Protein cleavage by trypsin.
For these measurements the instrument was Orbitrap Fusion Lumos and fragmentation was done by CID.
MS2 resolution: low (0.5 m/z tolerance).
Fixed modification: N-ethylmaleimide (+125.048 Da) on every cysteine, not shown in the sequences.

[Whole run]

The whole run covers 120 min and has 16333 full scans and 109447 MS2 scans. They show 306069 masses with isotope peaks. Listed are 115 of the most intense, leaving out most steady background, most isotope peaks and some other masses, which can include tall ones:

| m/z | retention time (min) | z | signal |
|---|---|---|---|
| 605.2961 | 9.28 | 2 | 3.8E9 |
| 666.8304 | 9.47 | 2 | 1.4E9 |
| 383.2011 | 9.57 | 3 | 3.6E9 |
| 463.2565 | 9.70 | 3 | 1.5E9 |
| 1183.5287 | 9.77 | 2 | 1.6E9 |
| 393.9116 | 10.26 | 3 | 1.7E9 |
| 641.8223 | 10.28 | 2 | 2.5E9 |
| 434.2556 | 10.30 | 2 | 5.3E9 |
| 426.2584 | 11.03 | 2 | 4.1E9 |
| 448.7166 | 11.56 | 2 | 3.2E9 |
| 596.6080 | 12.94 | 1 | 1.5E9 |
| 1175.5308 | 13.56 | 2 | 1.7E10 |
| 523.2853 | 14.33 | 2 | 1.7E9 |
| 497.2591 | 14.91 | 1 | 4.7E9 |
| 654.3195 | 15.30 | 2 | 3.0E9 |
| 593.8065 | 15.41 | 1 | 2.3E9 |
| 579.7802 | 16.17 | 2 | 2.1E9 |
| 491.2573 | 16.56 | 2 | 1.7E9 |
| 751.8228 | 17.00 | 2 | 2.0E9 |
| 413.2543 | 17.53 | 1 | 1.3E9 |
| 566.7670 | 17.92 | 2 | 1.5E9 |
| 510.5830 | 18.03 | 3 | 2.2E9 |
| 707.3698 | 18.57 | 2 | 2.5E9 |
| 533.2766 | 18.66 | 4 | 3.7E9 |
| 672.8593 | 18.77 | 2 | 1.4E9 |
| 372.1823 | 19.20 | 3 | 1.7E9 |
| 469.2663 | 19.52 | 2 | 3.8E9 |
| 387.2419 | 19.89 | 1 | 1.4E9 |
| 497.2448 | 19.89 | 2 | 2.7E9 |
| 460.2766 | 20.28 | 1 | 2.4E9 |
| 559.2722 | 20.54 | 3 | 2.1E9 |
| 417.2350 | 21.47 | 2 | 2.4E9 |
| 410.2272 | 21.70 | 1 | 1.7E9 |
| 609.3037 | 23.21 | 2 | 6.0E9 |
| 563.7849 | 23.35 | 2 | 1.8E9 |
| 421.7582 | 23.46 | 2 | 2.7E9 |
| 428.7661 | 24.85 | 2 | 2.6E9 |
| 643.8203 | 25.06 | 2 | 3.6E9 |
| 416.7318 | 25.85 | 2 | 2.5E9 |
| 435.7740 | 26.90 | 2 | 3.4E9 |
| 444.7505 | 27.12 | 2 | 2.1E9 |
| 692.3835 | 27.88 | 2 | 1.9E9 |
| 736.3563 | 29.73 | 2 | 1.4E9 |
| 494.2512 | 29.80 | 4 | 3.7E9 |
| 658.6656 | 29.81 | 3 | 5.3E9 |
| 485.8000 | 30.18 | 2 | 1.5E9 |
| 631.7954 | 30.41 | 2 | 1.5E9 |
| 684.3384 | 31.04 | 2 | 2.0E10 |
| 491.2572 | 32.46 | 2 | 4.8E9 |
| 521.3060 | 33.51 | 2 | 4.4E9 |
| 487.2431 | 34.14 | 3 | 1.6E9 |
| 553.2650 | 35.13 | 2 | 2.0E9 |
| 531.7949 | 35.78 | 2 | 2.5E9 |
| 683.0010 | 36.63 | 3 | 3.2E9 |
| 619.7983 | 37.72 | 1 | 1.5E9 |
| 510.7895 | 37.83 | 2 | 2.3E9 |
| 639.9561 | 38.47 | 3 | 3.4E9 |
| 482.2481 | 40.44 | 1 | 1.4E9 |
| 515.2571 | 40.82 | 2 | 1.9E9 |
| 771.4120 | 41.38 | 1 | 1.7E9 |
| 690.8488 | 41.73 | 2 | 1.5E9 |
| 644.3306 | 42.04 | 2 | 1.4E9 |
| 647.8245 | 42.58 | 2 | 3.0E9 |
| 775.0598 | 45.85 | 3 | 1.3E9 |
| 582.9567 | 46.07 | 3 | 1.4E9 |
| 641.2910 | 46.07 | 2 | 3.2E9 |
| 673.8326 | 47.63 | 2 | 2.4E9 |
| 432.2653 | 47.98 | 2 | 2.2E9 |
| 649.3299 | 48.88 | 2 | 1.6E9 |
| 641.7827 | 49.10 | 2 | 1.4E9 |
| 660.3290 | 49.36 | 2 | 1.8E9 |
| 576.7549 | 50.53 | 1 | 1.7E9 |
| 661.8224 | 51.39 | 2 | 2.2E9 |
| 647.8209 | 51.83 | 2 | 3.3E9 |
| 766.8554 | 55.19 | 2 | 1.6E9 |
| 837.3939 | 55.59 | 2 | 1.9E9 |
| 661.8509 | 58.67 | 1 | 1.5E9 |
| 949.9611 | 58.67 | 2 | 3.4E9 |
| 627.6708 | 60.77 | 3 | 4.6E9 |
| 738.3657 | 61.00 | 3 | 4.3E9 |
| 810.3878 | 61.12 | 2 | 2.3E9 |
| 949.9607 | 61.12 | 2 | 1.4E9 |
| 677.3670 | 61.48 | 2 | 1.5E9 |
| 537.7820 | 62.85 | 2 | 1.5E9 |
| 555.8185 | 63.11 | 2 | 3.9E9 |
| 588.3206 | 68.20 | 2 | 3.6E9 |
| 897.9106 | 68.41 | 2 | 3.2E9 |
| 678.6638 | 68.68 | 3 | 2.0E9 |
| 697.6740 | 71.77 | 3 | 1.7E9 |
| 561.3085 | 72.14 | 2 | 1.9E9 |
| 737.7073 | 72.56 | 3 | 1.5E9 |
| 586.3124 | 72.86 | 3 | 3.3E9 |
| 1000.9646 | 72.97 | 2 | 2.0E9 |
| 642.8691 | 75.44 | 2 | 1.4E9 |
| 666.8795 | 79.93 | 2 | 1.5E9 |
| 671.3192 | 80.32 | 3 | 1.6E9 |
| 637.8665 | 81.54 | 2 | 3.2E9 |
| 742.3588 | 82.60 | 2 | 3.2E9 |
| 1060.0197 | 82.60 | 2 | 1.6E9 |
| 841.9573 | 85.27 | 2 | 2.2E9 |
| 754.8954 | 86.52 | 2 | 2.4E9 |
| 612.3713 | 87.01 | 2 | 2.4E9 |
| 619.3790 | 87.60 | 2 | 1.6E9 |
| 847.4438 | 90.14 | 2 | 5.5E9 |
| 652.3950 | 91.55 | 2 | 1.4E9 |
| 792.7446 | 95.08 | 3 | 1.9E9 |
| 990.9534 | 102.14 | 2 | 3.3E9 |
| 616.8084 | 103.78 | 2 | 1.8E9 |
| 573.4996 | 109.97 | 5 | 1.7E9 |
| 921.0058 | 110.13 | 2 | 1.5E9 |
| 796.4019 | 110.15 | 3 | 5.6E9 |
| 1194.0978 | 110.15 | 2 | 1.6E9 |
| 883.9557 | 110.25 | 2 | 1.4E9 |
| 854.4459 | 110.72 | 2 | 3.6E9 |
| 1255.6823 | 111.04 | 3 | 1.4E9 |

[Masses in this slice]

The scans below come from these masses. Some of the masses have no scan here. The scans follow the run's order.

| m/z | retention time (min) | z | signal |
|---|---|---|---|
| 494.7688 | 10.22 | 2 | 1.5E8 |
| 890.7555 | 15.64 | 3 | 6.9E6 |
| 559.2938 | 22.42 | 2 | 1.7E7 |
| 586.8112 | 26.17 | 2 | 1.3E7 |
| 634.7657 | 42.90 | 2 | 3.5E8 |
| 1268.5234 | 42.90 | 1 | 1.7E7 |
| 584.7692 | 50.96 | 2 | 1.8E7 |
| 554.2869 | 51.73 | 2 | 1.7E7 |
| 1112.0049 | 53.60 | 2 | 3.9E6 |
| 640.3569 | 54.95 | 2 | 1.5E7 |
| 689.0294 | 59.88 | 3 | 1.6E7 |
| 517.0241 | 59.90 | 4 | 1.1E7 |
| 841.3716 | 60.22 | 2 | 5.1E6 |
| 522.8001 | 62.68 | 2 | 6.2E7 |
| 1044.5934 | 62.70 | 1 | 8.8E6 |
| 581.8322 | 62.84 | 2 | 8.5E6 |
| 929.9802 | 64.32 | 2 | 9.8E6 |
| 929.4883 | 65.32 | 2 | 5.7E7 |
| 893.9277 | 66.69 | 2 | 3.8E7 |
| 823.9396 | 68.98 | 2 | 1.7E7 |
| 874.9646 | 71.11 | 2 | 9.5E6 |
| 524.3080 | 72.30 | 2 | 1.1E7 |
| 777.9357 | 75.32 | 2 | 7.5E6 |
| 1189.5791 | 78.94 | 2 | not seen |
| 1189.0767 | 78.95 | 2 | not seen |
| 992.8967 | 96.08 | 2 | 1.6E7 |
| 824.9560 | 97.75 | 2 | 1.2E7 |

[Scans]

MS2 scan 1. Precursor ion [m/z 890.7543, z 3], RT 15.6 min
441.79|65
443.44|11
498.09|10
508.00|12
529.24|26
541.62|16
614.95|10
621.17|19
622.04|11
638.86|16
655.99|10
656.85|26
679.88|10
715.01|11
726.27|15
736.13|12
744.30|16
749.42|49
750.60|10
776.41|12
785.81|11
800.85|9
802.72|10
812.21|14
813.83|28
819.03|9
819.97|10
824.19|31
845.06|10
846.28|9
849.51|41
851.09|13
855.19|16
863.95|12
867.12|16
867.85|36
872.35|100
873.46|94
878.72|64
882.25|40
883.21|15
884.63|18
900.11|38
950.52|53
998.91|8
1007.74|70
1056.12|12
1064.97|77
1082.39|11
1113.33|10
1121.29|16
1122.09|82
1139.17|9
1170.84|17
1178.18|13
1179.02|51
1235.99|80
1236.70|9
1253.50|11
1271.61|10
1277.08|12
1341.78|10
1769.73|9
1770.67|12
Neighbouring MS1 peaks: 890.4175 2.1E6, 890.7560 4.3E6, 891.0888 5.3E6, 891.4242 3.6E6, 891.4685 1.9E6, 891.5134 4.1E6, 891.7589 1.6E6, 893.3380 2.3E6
Top candidate: QANNNN(+0.98)NTTAEGEASASIPQQPERK [0.40]; alternatively QANNNNN(+0.98)TTAEGEASASIPQQPERK [0.20]; alternatively QANNNNNTTAEGEASASIPQQPERK via the M+1 peak [0.15]; alternatively QANNN(+0.98)NNTTAEGEASASIPQQPERK [0.05]; alternatively anything else [0.20]
The extra dalton could be deamidation or an isotope peak.
Peak labels for the first candidate:
529.24,y4
882.25,y7
441.79,y7^2+
498.09,y8^2+
1082.39,y9
749.42,y14^2+
813.83,y15^2+
849.51,y16^2+
900.11,y17^2+
950.52,y18^2+
1064.97,y20^2+
1122.09,y21^2+
1179.02,y22^2+
1235.99,y23^2+
1271.61,y24^2+
872.35,b8
855.19,b8-NH3
785.81,b16-H2O^2+
1770.67,b18-H2O
1253.50,b24-H2O^2+
1007.74,y19^2+ or b20^2+
884.63,prec-H2O^3+
883.21,y7 isotope

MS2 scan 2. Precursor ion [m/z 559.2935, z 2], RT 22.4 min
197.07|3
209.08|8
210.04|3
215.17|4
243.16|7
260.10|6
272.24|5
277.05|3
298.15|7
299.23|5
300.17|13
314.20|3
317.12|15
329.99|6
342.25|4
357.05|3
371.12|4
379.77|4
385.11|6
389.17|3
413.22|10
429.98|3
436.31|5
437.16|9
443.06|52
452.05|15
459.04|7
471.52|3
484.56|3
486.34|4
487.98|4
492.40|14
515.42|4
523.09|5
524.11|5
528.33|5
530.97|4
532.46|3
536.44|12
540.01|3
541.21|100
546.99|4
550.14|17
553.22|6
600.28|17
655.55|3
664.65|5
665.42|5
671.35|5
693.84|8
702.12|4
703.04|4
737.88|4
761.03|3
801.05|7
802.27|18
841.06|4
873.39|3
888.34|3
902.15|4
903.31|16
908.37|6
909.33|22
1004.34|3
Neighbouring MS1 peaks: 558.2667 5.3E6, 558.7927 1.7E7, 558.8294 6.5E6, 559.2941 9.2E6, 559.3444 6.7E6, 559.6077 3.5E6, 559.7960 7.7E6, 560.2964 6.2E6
Top candidate: not identified

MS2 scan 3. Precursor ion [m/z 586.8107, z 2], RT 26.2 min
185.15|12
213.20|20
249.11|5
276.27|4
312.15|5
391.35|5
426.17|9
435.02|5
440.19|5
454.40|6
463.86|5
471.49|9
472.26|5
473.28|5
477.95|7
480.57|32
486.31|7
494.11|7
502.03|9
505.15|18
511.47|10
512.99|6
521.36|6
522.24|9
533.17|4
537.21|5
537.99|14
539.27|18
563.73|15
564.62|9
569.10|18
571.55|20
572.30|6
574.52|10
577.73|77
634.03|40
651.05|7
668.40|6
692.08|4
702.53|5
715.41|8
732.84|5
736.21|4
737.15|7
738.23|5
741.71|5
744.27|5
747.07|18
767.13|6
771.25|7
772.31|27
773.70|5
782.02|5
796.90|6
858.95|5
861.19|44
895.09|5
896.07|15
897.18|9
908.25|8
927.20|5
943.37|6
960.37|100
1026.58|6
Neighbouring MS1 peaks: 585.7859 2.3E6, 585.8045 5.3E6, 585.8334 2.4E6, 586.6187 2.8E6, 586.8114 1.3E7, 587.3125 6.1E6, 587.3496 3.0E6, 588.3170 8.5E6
Top candidate: VIVNLENDEK [0.99]
Peak labels:
276.27,y2
505.15,y4
634.03,y5
747.07,y6
861.19,y7
960.37,y8
480.57,y8^2+
537.21,y9^2+
213.20,b2
312.15,b3
426.17,b4
539.27,b5
668.40,b6
1026.58,b9
943.37,y8-NH3
521.36,b5-H2O
522.24,b5-NH3
185.15,a2
577.73,prec-H2O^2+

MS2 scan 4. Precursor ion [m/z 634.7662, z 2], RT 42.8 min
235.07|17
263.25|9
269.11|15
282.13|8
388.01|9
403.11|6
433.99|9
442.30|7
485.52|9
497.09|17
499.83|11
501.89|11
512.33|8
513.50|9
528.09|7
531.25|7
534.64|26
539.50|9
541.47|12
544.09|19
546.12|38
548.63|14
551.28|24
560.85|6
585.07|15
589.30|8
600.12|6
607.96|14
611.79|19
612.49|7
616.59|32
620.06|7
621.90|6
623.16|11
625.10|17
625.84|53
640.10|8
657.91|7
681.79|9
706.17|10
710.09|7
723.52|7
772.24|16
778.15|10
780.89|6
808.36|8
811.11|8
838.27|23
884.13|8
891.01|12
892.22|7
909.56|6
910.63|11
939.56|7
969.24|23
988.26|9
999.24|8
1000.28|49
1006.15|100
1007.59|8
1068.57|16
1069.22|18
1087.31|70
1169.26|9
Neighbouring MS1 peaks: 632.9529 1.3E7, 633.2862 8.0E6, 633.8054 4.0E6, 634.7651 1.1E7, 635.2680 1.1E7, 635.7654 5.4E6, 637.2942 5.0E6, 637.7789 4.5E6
Top candidate: VYDLHGSCSY [0.99]
Peak labels:
269.11,y2
497.09,y3
778.15,y6
1006.15,y8
1169.26,y9
585.07,y9^2+
772.24,b7
1000.28,b8
1087.31,b9
544.09,b9^2+
988.26,y8-H2O
1069.22,b9-H2O
235.07,a2
600.12,a5
625.84,prec-H2O^2+

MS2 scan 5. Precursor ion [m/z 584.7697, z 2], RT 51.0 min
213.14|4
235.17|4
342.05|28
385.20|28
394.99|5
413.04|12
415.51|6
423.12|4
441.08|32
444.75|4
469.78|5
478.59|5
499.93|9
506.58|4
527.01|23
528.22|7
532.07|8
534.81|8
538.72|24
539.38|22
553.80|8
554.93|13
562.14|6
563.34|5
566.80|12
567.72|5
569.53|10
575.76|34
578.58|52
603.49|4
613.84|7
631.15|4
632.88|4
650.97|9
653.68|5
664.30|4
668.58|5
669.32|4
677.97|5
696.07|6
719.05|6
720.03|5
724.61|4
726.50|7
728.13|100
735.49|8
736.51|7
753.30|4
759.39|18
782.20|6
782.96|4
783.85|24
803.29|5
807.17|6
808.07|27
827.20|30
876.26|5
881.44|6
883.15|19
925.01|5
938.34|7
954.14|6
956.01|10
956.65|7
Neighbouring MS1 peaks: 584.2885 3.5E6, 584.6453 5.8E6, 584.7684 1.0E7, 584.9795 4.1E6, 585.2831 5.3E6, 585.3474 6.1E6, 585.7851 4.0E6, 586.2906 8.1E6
Top candidate: DPEVCDPIR [0.99]
Peak labels:
385.20,y3
499.93,y4
728.13,y5
827.20,y6
527.01,y8^2+
342.05,b3
441.08,b4
783.85,b6
938.34,y7-H2O
423.12,b4-H2O
650.97,b5-H2O
413.04,a4
575.76,prec-H2O^2+

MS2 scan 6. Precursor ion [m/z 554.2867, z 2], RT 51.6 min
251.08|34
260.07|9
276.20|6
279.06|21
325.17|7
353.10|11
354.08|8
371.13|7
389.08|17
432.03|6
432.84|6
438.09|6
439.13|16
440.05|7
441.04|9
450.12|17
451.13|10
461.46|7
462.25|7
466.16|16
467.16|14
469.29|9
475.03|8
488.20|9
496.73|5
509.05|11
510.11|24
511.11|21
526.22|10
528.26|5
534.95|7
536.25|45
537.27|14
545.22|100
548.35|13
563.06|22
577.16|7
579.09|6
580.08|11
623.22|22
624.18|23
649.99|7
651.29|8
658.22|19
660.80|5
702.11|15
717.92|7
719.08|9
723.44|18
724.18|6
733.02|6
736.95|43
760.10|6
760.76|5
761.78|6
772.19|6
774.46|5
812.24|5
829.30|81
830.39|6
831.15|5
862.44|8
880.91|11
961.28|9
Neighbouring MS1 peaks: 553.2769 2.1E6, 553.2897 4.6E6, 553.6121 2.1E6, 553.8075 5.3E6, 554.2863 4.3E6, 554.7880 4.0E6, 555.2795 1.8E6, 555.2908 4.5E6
Top candidate: DYGNLGVELK [0.99]
Peak labels:
260.07,y2
389.08,y3
488.20,y4
658.22,y6
829.30,y8
496.73,y9^2+
279.06,b2
450.12,b4
563.06,b5
719.08,b7
961.28,b9
371.13,y3-H2O
812.24,y8-NH3
432.03,b4-H2O
702.11,b7-NH3
251.08,a2
830.39,y8 isotope

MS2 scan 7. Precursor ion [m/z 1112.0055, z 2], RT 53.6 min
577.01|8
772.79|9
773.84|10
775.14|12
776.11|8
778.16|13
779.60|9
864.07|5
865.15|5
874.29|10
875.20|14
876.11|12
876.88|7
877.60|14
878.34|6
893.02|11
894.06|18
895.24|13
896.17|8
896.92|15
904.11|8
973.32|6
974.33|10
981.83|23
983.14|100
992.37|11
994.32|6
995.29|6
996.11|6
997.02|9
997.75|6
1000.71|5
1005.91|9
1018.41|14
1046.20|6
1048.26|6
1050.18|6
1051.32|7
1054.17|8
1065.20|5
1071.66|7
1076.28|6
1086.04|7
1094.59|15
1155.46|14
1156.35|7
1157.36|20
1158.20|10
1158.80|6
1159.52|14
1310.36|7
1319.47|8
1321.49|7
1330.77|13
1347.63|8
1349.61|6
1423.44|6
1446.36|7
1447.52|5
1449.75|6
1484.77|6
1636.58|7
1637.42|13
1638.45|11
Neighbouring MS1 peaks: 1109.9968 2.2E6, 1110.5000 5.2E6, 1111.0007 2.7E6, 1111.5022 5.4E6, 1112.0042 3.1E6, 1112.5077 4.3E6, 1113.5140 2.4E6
Top candidate: unassigned

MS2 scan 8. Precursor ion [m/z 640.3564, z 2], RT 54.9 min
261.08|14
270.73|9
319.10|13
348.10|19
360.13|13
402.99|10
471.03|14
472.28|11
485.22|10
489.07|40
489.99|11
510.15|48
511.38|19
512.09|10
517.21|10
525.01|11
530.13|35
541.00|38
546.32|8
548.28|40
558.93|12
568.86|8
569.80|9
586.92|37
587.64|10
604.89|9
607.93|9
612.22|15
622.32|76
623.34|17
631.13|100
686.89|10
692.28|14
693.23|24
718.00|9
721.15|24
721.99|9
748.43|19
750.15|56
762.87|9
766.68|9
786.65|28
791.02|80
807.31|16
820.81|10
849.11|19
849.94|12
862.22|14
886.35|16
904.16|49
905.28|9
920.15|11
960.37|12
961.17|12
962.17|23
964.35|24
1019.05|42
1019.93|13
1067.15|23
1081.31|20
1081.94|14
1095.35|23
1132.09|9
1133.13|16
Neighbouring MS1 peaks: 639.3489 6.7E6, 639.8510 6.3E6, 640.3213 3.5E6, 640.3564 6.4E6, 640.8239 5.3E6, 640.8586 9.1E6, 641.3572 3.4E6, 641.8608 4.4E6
Top candidate: VVTMVYGGLVNK [0.99]
Peak labels:
261.08,y2
360.13,y3
750.15,y7
849.11,y8
1081.31,y10
541.00,y10^2+
693.23,b6
807.31,b8
402.99,a4
512.09,b5-H2O or y5-H2O
530.13,y5 or b5
631.13,prec-H2O^2+
849.94,y8 isotope

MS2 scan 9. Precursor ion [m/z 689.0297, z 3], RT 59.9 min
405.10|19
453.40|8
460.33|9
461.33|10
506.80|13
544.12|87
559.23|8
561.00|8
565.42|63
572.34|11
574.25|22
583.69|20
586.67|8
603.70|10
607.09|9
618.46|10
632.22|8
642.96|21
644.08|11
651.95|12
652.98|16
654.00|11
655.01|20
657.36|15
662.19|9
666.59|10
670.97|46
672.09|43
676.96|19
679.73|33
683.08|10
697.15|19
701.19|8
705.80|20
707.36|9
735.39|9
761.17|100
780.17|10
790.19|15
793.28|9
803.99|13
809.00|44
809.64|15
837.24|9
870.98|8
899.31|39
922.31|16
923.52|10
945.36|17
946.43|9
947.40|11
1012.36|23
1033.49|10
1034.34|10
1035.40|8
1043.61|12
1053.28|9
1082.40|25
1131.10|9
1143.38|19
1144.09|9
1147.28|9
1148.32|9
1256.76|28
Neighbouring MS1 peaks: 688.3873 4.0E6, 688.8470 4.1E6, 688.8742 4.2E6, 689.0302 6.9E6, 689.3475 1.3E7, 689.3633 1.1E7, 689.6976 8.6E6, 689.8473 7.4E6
Top candidate: RFALPNAEIMIHQPSGGAR [0.90]
Peak labels:
544.12,y6
809.00,y8
922.31,y9
1053.28,y10
583.69,y11^2+
899.31,b8
1012.36,b9
506.80,b9^2+
1143.38,b10
572.34,b10^2+
697.15,b12^2+
761.17,b13^2+
683.08,prec-H2O^3+

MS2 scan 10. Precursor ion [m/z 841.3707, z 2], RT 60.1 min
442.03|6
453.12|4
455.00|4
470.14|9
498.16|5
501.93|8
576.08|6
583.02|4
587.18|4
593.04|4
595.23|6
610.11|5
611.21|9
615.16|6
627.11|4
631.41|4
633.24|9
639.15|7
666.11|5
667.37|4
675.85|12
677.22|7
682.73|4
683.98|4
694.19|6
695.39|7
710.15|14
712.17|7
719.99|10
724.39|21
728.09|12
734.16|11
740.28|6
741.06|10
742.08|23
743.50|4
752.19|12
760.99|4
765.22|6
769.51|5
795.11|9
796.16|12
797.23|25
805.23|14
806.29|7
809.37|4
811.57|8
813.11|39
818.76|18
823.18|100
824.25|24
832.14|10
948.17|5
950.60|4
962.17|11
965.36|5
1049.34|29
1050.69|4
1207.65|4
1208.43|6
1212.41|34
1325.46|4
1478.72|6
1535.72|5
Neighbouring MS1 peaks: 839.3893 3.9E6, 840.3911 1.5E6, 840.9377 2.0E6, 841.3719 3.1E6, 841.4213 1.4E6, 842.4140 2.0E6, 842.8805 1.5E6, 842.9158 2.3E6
Top candidate: GLADIYSCGTDEQGK [0.99]
Peak labels:
576.08,y5
677.22,y6
734.16,y7
962.17,y8
1049.34,y9
1212.41,y10
1325.46,y11
813.11,y14^2+
470.14,b5
633.24,b6
948.17,b8
453.12,b5-NH3
615.16,b6-H2O
832.14,prec-H2O^2+

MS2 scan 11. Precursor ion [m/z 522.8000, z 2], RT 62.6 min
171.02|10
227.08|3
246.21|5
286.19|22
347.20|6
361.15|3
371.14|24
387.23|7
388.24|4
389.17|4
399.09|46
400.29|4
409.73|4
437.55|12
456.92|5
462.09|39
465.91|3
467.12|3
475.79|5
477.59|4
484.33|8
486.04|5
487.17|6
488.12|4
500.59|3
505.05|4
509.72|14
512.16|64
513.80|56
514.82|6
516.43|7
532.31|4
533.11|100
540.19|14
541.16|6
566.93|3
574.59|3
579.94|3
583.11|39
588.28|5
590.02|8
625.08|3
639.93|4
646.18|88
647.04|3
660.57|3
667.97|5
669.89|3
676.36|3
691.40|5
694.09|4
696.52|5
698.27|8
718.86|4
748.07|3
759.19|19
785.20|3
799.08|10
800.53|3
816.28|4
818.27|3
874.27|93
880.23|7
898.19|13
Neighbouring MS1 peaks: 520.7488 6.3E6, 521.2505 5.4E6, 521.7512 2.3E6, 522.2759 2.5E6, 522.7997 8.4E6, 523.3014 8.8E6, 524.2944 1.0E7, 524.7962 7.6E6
Top candidate: GIDILADTVK [0.99]
Peak labels:
246.21,y2
347.20,y3
462.09,y4
533.11,y5
646.18,y6
759.19,y7
874.27,y8
437.55,y8^2+
171.02,b2
286.19,b3
399.09,b4
512.16,b5
583.11,b6
698.27,b7
799.08,b8
898.19,b9
880.23,b9-H2O
371.14,a4 or y7-H2O^2+
513.80,prec-H2O^2+
400.29,b4 isotope
647.04,y6 isotope

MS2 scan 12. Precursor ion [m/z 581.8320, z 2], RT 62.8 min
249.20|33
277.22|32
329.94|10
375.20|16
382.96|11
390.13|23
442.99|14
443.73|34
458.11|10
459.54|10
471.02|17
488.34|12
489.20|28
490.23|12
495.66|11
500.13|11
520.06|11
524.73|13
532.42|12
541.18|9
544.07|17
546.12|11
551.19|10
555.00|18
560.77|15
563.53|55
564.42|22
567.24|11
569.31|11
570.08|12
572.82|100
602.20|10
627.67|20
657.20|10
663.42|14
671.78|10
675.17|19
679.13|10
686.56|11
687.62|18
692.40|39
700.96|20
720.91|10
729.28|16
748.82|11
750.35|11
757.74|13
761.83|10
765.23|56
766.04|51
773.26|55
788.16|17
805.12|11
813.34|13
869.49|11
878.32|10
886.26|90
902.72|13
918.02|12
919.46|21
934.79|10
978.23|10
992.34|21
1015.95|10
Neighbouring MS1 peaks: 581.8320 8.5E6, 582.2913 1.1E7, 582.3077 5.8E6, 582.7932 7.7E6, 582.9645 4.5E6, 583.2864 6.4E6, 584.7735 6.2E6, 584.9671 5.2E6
Top candidate: LYLGNLNSLR [0.70]; alternatively anything else [0.30]
Peak labels:
375.20,y3
489.20,y4
602.20,y5
773.26,y7
886.26,y8
443.73,y8^2+
277.22,b2
390.13,b3
788.16,b7
657.20,b6-NH3
249.20,a2
572.82,prec-H2O^2+
490.23,y4 isotope

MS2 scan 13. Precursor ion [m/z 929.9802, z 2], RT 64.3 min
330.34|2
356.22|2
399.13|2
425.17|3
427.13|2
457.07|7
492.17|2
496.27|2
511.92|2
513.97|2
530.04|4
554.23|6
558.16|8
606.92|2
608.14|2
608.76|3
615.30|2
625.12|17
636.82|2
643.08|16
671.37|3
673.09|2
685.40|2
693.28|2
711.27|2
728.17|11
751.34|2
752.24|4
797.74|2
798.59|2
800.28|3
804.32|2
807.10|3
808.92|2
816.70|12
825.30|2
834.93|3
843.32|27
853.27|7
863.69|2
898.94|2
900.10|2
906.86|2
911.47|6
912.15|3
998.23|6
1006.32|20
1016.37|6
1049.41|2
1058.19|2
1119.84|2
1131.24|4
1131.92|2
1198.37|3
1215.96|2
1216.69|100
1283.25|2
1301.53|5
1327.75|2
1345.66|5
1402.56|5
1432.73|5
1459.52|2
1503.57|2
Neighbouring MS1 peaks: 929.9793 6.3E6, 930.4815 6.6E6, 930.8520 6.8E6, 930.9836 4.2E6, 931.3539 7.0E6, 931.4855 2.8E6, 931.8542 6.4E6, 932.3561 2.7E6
Top candidate: LIEASEPIYN(+0.98)GITGPQR [0.99]
Peak labels:
457.07,y4
558.16,y5
671.37,y6
728.17,y7
843.32,y8
1006.32,y9
1216.69,y11
608.76,y11^2+
1345.66,y12
1503.57,y14
752.24,y14^2+
816.70,y15^2+
427.13,b4
643.08,b6
853.27,b8
1016.37,b9
1301.53,b12
1402.56,b13
625.12,b6-H2O

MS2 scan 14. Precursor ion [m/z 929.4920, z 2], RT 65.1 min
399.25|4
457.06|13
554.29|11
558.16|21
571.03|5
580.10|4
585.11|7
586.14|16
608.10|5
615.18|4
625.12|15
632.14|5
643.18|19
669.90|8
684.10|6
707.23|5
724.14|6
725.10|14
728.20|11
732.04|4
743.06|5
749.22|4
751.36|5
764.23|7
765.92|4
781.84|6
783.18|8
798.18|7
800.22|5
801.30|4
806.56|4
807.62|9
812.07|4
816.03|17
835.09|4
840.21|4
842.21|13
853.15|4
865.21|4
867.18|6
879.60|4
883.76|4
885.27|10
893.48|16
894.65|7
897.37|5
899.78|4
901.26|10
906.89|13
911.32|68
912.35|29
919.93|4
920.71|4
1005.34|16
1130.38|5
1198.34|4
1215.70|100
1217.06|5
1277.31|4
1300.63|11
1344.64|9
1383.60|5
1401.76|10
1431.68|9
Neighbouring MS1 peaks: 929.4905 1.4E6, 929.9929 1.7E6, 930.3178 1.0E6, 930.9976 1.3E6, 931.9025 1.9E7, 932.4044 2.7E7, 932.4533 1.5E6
Relative to scan 13, this peptide measures about 0.98 Da lighter. The peaks in common include that scan's b6, b8, y4, y5 and y7.
Top candidate: LIEASEPIYNGITGPQR [0.99]
Peak labels:
457.06,y4
558.16,y5
728.20,y7
842.21,y8
1005.34,y9
1215.70,y11
1344.64,y12
1431.68,y13
643.18,b6
853.15,b8
1130.38,b10
1300.63,b12
1401.76,b13
625.12,b6-H2O
1383.60,b13-H2O
399.25,a4
615.18,a6

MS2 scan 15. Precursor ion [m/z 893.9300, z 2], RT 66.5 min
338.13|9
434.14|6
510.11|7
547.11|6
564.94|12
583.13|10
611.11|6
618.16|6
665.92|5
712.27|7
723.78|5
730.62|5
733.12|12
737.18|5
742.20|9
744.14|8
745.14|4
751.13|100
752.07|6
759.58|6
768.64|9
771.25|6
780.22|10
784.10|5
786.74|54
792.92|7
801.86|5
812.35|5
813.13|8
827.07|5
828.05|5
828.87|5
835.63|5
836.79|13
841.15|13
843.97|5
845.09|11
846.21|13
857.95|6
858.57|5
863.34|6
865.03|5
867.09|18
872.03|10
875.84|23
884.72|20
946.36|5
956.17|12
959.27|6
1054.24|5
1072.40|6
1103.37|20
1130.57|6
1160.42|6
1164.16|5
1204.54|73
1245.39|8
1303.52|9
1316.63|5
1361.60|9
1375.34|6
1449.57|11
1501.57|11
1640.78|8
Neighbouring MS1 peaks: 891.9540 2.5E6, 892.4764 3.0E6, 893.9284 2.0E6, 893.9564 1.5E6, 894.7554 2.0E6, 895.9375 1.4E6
Top candidate: LTAPTVTFDETTGDYR [0.99]
Peak labels:
338.13,y2
510.11,y4
611.11,y5
712.27,y6
841.15,y7
956.17,y8
1103.37,y9
1204.54,y10
1303.52,y11
1501.57,y13
751.13,y13^2+
786.74,y14^2+
583.13,b6
946.36,b9
1449.57,b14
742.20,y13-H2O^2+
1316.63,b13-H2O
884.72,prec-H2O^2+

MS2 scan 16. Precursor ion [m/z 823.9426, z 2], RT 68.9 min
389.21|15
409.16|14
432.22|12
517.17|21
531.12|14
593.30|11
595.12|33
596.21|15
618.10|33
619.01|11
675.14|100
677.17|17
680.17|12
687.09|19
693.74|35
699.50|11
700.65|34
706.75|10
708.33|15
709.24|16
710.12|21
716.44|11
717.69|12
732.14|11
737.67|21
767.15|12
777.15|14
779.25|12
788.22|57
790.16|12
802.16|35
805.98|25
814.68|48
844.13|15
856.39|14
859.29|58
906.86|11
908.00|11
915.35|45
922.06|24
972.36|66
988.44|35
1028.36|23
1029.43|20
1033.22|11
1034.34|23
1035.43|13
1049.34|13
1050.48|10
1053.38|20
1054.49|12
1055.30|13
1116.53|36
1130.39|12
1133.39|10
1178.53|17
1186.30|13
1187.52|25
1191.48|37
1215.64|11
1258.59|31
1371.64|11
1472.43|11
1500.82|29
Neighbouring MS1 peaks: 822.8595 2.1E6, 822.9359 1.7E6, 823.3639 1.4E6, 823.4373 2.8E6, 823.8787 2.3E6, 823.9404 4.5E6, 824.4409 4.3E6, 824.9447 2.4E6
Top candidate: FLQAAQEALGTQLEK [0.99]
Peak labels:
517.17,y4
618.10,y5
675.14,y6
988.44,y9
1116.53,y10
1187.52,y11
1258.59,y12
693.74,y13^2+
531.12,b5
972.36,b9
1130.39,b11
1371.64,b13
432.22,a4
389.21,y3 or b3
788.22,b7 or y7
859.29,y8 or b8
814.68,prec-H2O^2+
619.01,y5 isotope

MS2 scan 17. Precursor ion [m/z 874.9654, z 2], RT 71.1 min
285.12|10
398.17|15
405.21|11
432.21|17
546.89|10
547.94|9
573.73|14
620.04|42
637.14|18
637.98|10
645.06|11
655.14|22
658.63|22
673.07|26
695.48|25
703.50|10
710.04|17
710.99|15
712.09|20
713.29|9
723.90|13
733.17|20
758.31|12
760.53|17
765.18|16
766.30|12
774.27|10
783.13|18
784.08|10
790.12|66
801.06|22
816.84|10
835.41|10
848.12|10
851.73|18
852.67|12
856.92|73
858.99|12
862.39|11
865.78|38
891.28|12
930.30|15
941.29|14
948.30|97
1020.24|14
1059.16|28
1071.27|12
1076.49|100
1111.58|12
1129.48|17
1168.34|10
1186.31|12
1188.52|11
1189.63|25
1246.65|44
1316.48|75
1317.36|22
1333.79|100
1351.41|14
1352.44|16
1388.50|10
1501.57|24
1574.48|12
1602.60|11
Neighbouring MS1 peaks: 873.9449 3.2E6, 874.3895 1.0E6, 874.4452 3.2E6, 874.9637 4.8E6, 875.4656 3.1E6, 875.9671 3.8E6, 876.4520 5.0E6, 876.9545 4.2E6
Top candidate: NSTISGIQGTGLGMAITK [0.99]
Peak labels:
432.21,y4
620.04,y6
733.17,y7
790.12,y8
891.28,y9
948.30,y10
1076.49,y11
1189.63,y12
1246.65,y13
1333.79,y14
723.90,y15^2+
774.27,y16^2+
673.07,b7
801.06,b8
1129.48,b12
1186.31,b13
1388.50,b15
1501.57,b16
1602.60,b17
930.30,y10-H2O
1316.48,y14-NH3
398.17,b4-H2O
655.14,b7-H2O
783.13,b8-H2O
941.29,b10-H2O
1168.34,b13-H2O
645.06,a7
865.78,prec-H2O^2+

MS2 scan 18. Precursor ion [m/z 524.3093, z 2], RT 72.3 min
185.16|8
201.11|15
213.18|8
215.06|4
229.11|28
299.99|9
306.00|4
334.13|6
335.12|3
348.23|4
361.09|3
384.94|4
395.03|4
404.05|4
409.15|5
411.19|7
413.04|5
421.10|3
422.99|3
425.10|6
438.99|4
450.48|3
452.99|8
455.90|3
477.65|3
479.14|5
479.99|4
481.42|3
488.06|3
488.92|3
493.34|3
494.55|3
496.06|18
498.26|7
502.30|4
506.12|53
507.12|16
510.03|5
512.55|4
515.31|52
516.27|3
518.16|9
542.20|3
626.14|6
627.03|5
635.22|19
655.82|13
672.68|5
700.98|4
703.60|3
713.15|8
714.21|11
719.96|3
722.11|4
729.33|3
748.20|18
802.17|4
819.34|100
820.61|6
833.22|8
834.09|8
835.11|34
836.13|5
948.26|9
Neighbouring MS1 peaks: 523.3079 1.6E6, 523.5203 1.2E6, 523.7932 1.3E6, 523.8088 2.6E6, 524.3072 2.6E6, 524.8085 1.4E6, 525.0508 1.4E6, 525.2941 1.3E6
Top candidate: VEALEFIVK [0.60]; alternatively anything else [0.40]
Peak labels:
506.12,y4
635.22,y5
748.20,y6
819.34,y7
948.26,y8
299.99,b3
413.04,b4
542.20,b5
395.03,b4-H2O
201.11,a2
229.11,b2 or y2-NH3
515.31,prec-H2O^2+
507.12,y4 isotope

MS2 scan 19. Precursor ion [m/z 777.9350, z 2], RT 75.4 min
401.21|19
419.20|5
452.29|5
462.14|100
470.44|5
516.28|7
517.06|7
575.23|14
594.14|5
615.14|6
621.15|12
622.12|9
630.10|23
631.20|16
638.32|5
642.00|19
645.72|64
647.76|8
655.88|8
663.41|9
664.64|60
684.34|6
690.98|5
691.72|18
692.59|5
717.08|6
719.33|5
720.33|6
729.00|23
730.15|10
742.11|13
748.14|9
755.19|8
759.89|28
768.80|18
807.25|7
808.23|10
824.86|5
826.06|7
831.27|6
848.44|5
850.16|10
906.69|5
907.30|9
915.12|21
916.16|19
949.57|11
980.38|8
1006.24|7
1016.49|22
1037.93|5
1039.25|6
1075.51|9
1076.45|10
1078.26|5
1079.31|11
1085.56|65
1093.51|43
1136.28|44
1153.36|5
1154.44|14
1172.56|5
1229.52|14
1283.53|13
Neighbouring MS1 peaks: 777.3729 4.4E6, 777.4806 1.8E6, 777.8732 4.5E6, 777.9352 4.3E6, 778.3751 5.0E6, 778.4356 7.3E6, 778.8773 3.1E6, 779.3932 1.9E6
Top candidate: not identified

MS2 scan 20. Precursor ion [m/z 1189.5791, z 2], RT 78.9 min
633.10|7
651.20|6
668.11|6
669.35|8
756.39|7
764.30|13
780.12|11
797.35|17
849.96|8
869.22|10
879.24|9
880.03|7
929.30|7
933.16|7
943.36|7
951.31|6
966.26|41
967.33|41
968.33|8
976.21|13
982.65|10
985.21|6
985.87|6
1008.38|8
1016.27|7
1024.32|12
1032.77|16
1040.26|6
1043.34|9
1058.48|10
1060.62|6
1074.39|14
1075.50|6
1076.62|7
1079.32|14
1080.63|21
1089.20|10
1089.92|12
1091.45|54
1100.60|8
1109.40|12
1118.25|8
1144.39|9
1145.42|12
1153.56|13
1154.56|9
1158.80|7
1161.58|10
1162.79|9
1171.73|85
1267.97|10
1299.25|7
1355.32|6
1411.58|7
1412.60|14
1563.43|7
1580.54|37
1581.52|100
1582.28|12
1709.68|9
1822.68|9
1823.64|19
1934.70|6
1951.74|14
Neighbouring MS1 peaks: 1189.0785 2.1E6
Top candidate: SILIQNQPESGMISDMQSTAAR via the M+1 peak [0.98]
Peak labels:
633.10,y6
764.30,y7
879.24,y8
966.26,y9
1079.32,y10
1580.54,y15
1822.68,y17
1089.20,y20^2+
1145.42,y21^2+
669.35,b6
797.35,b7
1411.58,b13
651.20,b6-H2O

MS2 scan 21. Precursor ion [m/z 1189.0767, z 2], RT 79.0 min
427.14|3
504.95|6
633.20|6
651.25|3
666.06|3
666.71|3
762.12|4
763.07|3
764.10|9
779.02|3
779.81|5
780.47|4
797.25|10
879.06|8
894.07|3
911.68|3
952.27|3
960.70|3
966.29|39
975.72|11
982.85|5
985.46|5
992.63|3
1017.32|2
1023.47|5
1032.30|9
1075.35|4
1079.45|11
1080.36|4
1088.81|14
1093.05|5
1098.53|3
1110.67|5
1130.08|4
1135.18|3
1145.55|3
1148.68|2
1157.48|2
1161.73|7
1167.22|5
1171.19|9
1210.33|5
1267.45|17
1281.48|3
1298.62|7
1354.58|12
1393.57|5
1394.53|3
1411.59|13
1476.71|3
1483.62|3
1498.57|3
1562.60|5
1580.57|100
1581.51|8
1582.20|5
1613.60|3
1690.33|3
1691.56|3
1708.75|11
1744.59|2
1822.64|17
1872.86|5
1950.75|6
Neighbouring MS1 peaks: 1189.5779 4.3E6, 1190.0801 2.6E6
Top candidate: SILIQNQPESGMISDMQSTAAR [0.99]
Peak labels:
504.95,y5
633.20,y6
764.10,y7
879.06,y8
966.29,y9
1079.45,y10
1210.33,y11
1267.45,y12
1354.58,y13
1483.62,y14
1580.57,y15
1708.75,y16
1822.64,y17
1950.75,y18
975.72,y18^2+
1032.30,y19^2+
1088.81,y20^2+
1145.55,y21^2+
427.14,b4
797.25,b7
1023.47,b9
1298.62,b12
1411.59,b13
1498.57,b14
1613.60,b15
1744.59,b16
1872.86,b17
1562.60,y15-H2O
1691.56,y16-NH3
651.25,b6-H2O
780.47,b7-NH3
1281.48,b12-NH3
1393.57,b13-H2O
1080.36,y10 isotope
1581.51,y15 isotope

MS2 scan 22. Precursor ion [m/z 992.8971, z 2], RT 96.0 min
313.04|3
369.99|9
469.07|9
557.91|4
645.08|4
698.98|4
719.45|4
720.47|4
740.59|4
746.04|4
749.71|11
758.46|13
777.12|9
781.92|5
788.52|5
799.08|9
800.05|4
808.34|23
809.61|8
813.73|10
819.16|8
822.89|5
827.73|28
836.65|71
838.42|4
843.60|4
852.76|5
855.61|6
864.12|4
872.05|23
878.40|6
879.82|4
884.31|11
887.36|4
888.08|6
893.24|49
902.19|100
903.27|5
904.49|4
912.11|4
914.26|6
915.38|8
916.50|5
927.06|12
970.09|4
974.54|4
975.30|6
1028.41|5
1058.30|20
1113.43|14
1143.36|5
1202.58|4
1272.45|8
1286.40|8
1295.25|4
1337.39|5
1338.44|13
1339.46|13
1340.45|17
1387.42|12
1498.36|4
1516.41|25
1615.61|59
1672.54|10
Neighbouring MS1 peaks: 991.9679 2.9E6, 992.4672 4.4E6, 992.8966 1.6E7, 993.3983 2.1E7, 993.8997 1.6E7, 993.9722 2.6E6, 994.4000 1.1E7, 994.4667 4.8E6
Top candidate: DLNNHFMGECTEVGMY [0.99]
Peak labels:
313.04,y2
369.99,y3
469.07,y4
1113.43,y9
872.05,b7
1058.30,b9
1286.40,b10
1387.42,b11
1516.41,b12
1615.61,b13
808.34,b13^2+
1672.54,b14
836.65,b14^2+
902.19,b15^2+
1498.36,b12-H2O
749.71,b12-H2O^2+
827.73,b14-H2O^2+
893.24,b15-H2O^2+

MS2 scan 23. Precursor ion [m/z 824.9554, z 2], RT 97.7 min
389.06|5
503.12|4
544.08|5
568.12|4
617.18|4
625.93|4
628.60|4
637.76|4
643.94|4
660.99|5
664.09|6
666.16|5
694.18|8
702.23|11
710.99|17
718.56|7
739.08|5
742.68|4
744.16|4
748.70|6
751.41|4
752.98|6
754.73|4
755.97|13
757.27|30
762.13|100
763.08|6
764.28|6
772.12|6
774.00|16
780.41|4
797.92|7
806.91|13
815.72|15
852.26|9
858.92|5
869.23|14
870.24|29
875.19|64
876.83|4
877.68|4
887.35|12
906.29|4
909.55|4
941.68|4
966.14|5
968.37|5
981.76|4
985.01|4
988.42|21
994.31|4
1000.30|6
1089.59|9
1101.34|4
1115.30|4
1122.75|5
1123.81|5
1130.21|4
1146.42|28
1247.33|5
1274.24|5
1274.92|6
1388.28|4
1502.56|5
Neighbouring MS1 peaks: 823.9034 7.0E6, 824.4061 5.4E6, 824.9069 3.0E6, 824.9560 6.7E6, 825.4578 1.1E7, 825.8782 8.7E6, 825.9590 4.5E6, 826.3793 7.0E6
Top candidate: LNFQGTLLPTQAFAK [0.99]
Peak labels:
762.13,y7
875.19,y8
988.42,y9
1089.59,y10
1146.42,y11
637.76,y12^2+
710.99,y13^2+
503.12,b4
660.99,b6
774.00,b7
887.35,b8
1502.56,b14
744.16,y7-H2O
702.23,y13-H2O^2+
757.27,b7-NH3
869.23,b8-H2O
870.24,b8-NH3
815.72,prec-H2O^2+
763.08,y7 isotope

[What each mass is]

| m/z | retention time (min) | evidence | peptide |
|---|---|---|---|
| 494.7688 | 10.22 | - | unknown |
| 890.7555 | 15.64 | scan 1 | QANNNN(+0.98)NTTAEGEASASIPQQPERK (uncertain) |
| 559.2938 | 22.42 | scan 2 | unknown |
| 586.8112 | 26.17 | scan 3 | VIVNLENDEK |
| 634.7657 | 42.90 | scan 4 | VYDLHGSCSY |
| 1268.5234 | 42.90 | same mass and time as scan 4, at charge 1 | VYDLHGSCSY |
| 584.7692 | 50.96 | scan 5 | DPEVCDPIR |
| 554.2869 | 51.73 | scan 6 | DYGNLGVELK |
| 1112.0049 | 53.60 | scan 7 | unknown |
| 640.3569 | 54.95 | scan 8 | VVTMVYGGLVNK |
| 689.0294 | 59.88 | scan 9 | RFALPNAEIMIHQPSGGAR |
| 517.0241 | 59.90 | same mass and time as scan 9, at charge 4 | RFALPNAEIMIHQPSGGAR |
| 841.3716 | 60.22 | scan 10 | GLADIYSCGTDEQGK |
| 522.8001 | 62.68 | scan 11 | GIDILADTVK |
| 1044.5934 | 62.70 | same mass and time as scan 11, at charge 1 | GIDILADTVK |
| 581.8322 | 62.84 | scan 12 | LYLGNLNSLR (uncertain) |
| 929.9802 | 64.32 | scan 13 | LIEASEPIYN(+0.98)GITGPQR |
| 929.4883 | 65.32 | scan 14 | LIEASEPIYNGITGPQR |
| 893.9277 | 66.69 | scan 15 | LTAPTVTFDETTGDYR |
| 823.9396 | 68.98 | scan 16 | FLQAAQEALGTQLEK |
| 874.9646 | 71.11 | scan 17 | NSTISGIQGTGLGMAITK |
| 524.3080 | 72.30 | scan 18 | VEALEFIVK (uncertain) |
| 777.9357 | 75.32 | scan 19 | unknown |
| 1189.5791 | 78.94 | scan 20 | SILIQNQPESGMISDMQSTAAR via the M+1 peak |
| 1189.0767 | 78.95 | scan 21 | SILIQNQPESGMISDMQSTAAR |
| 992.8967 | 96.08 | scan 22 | DLNNHFMGECTEVGMY |
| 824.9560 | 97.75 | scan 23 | LNFQGTLLPTQAFAK |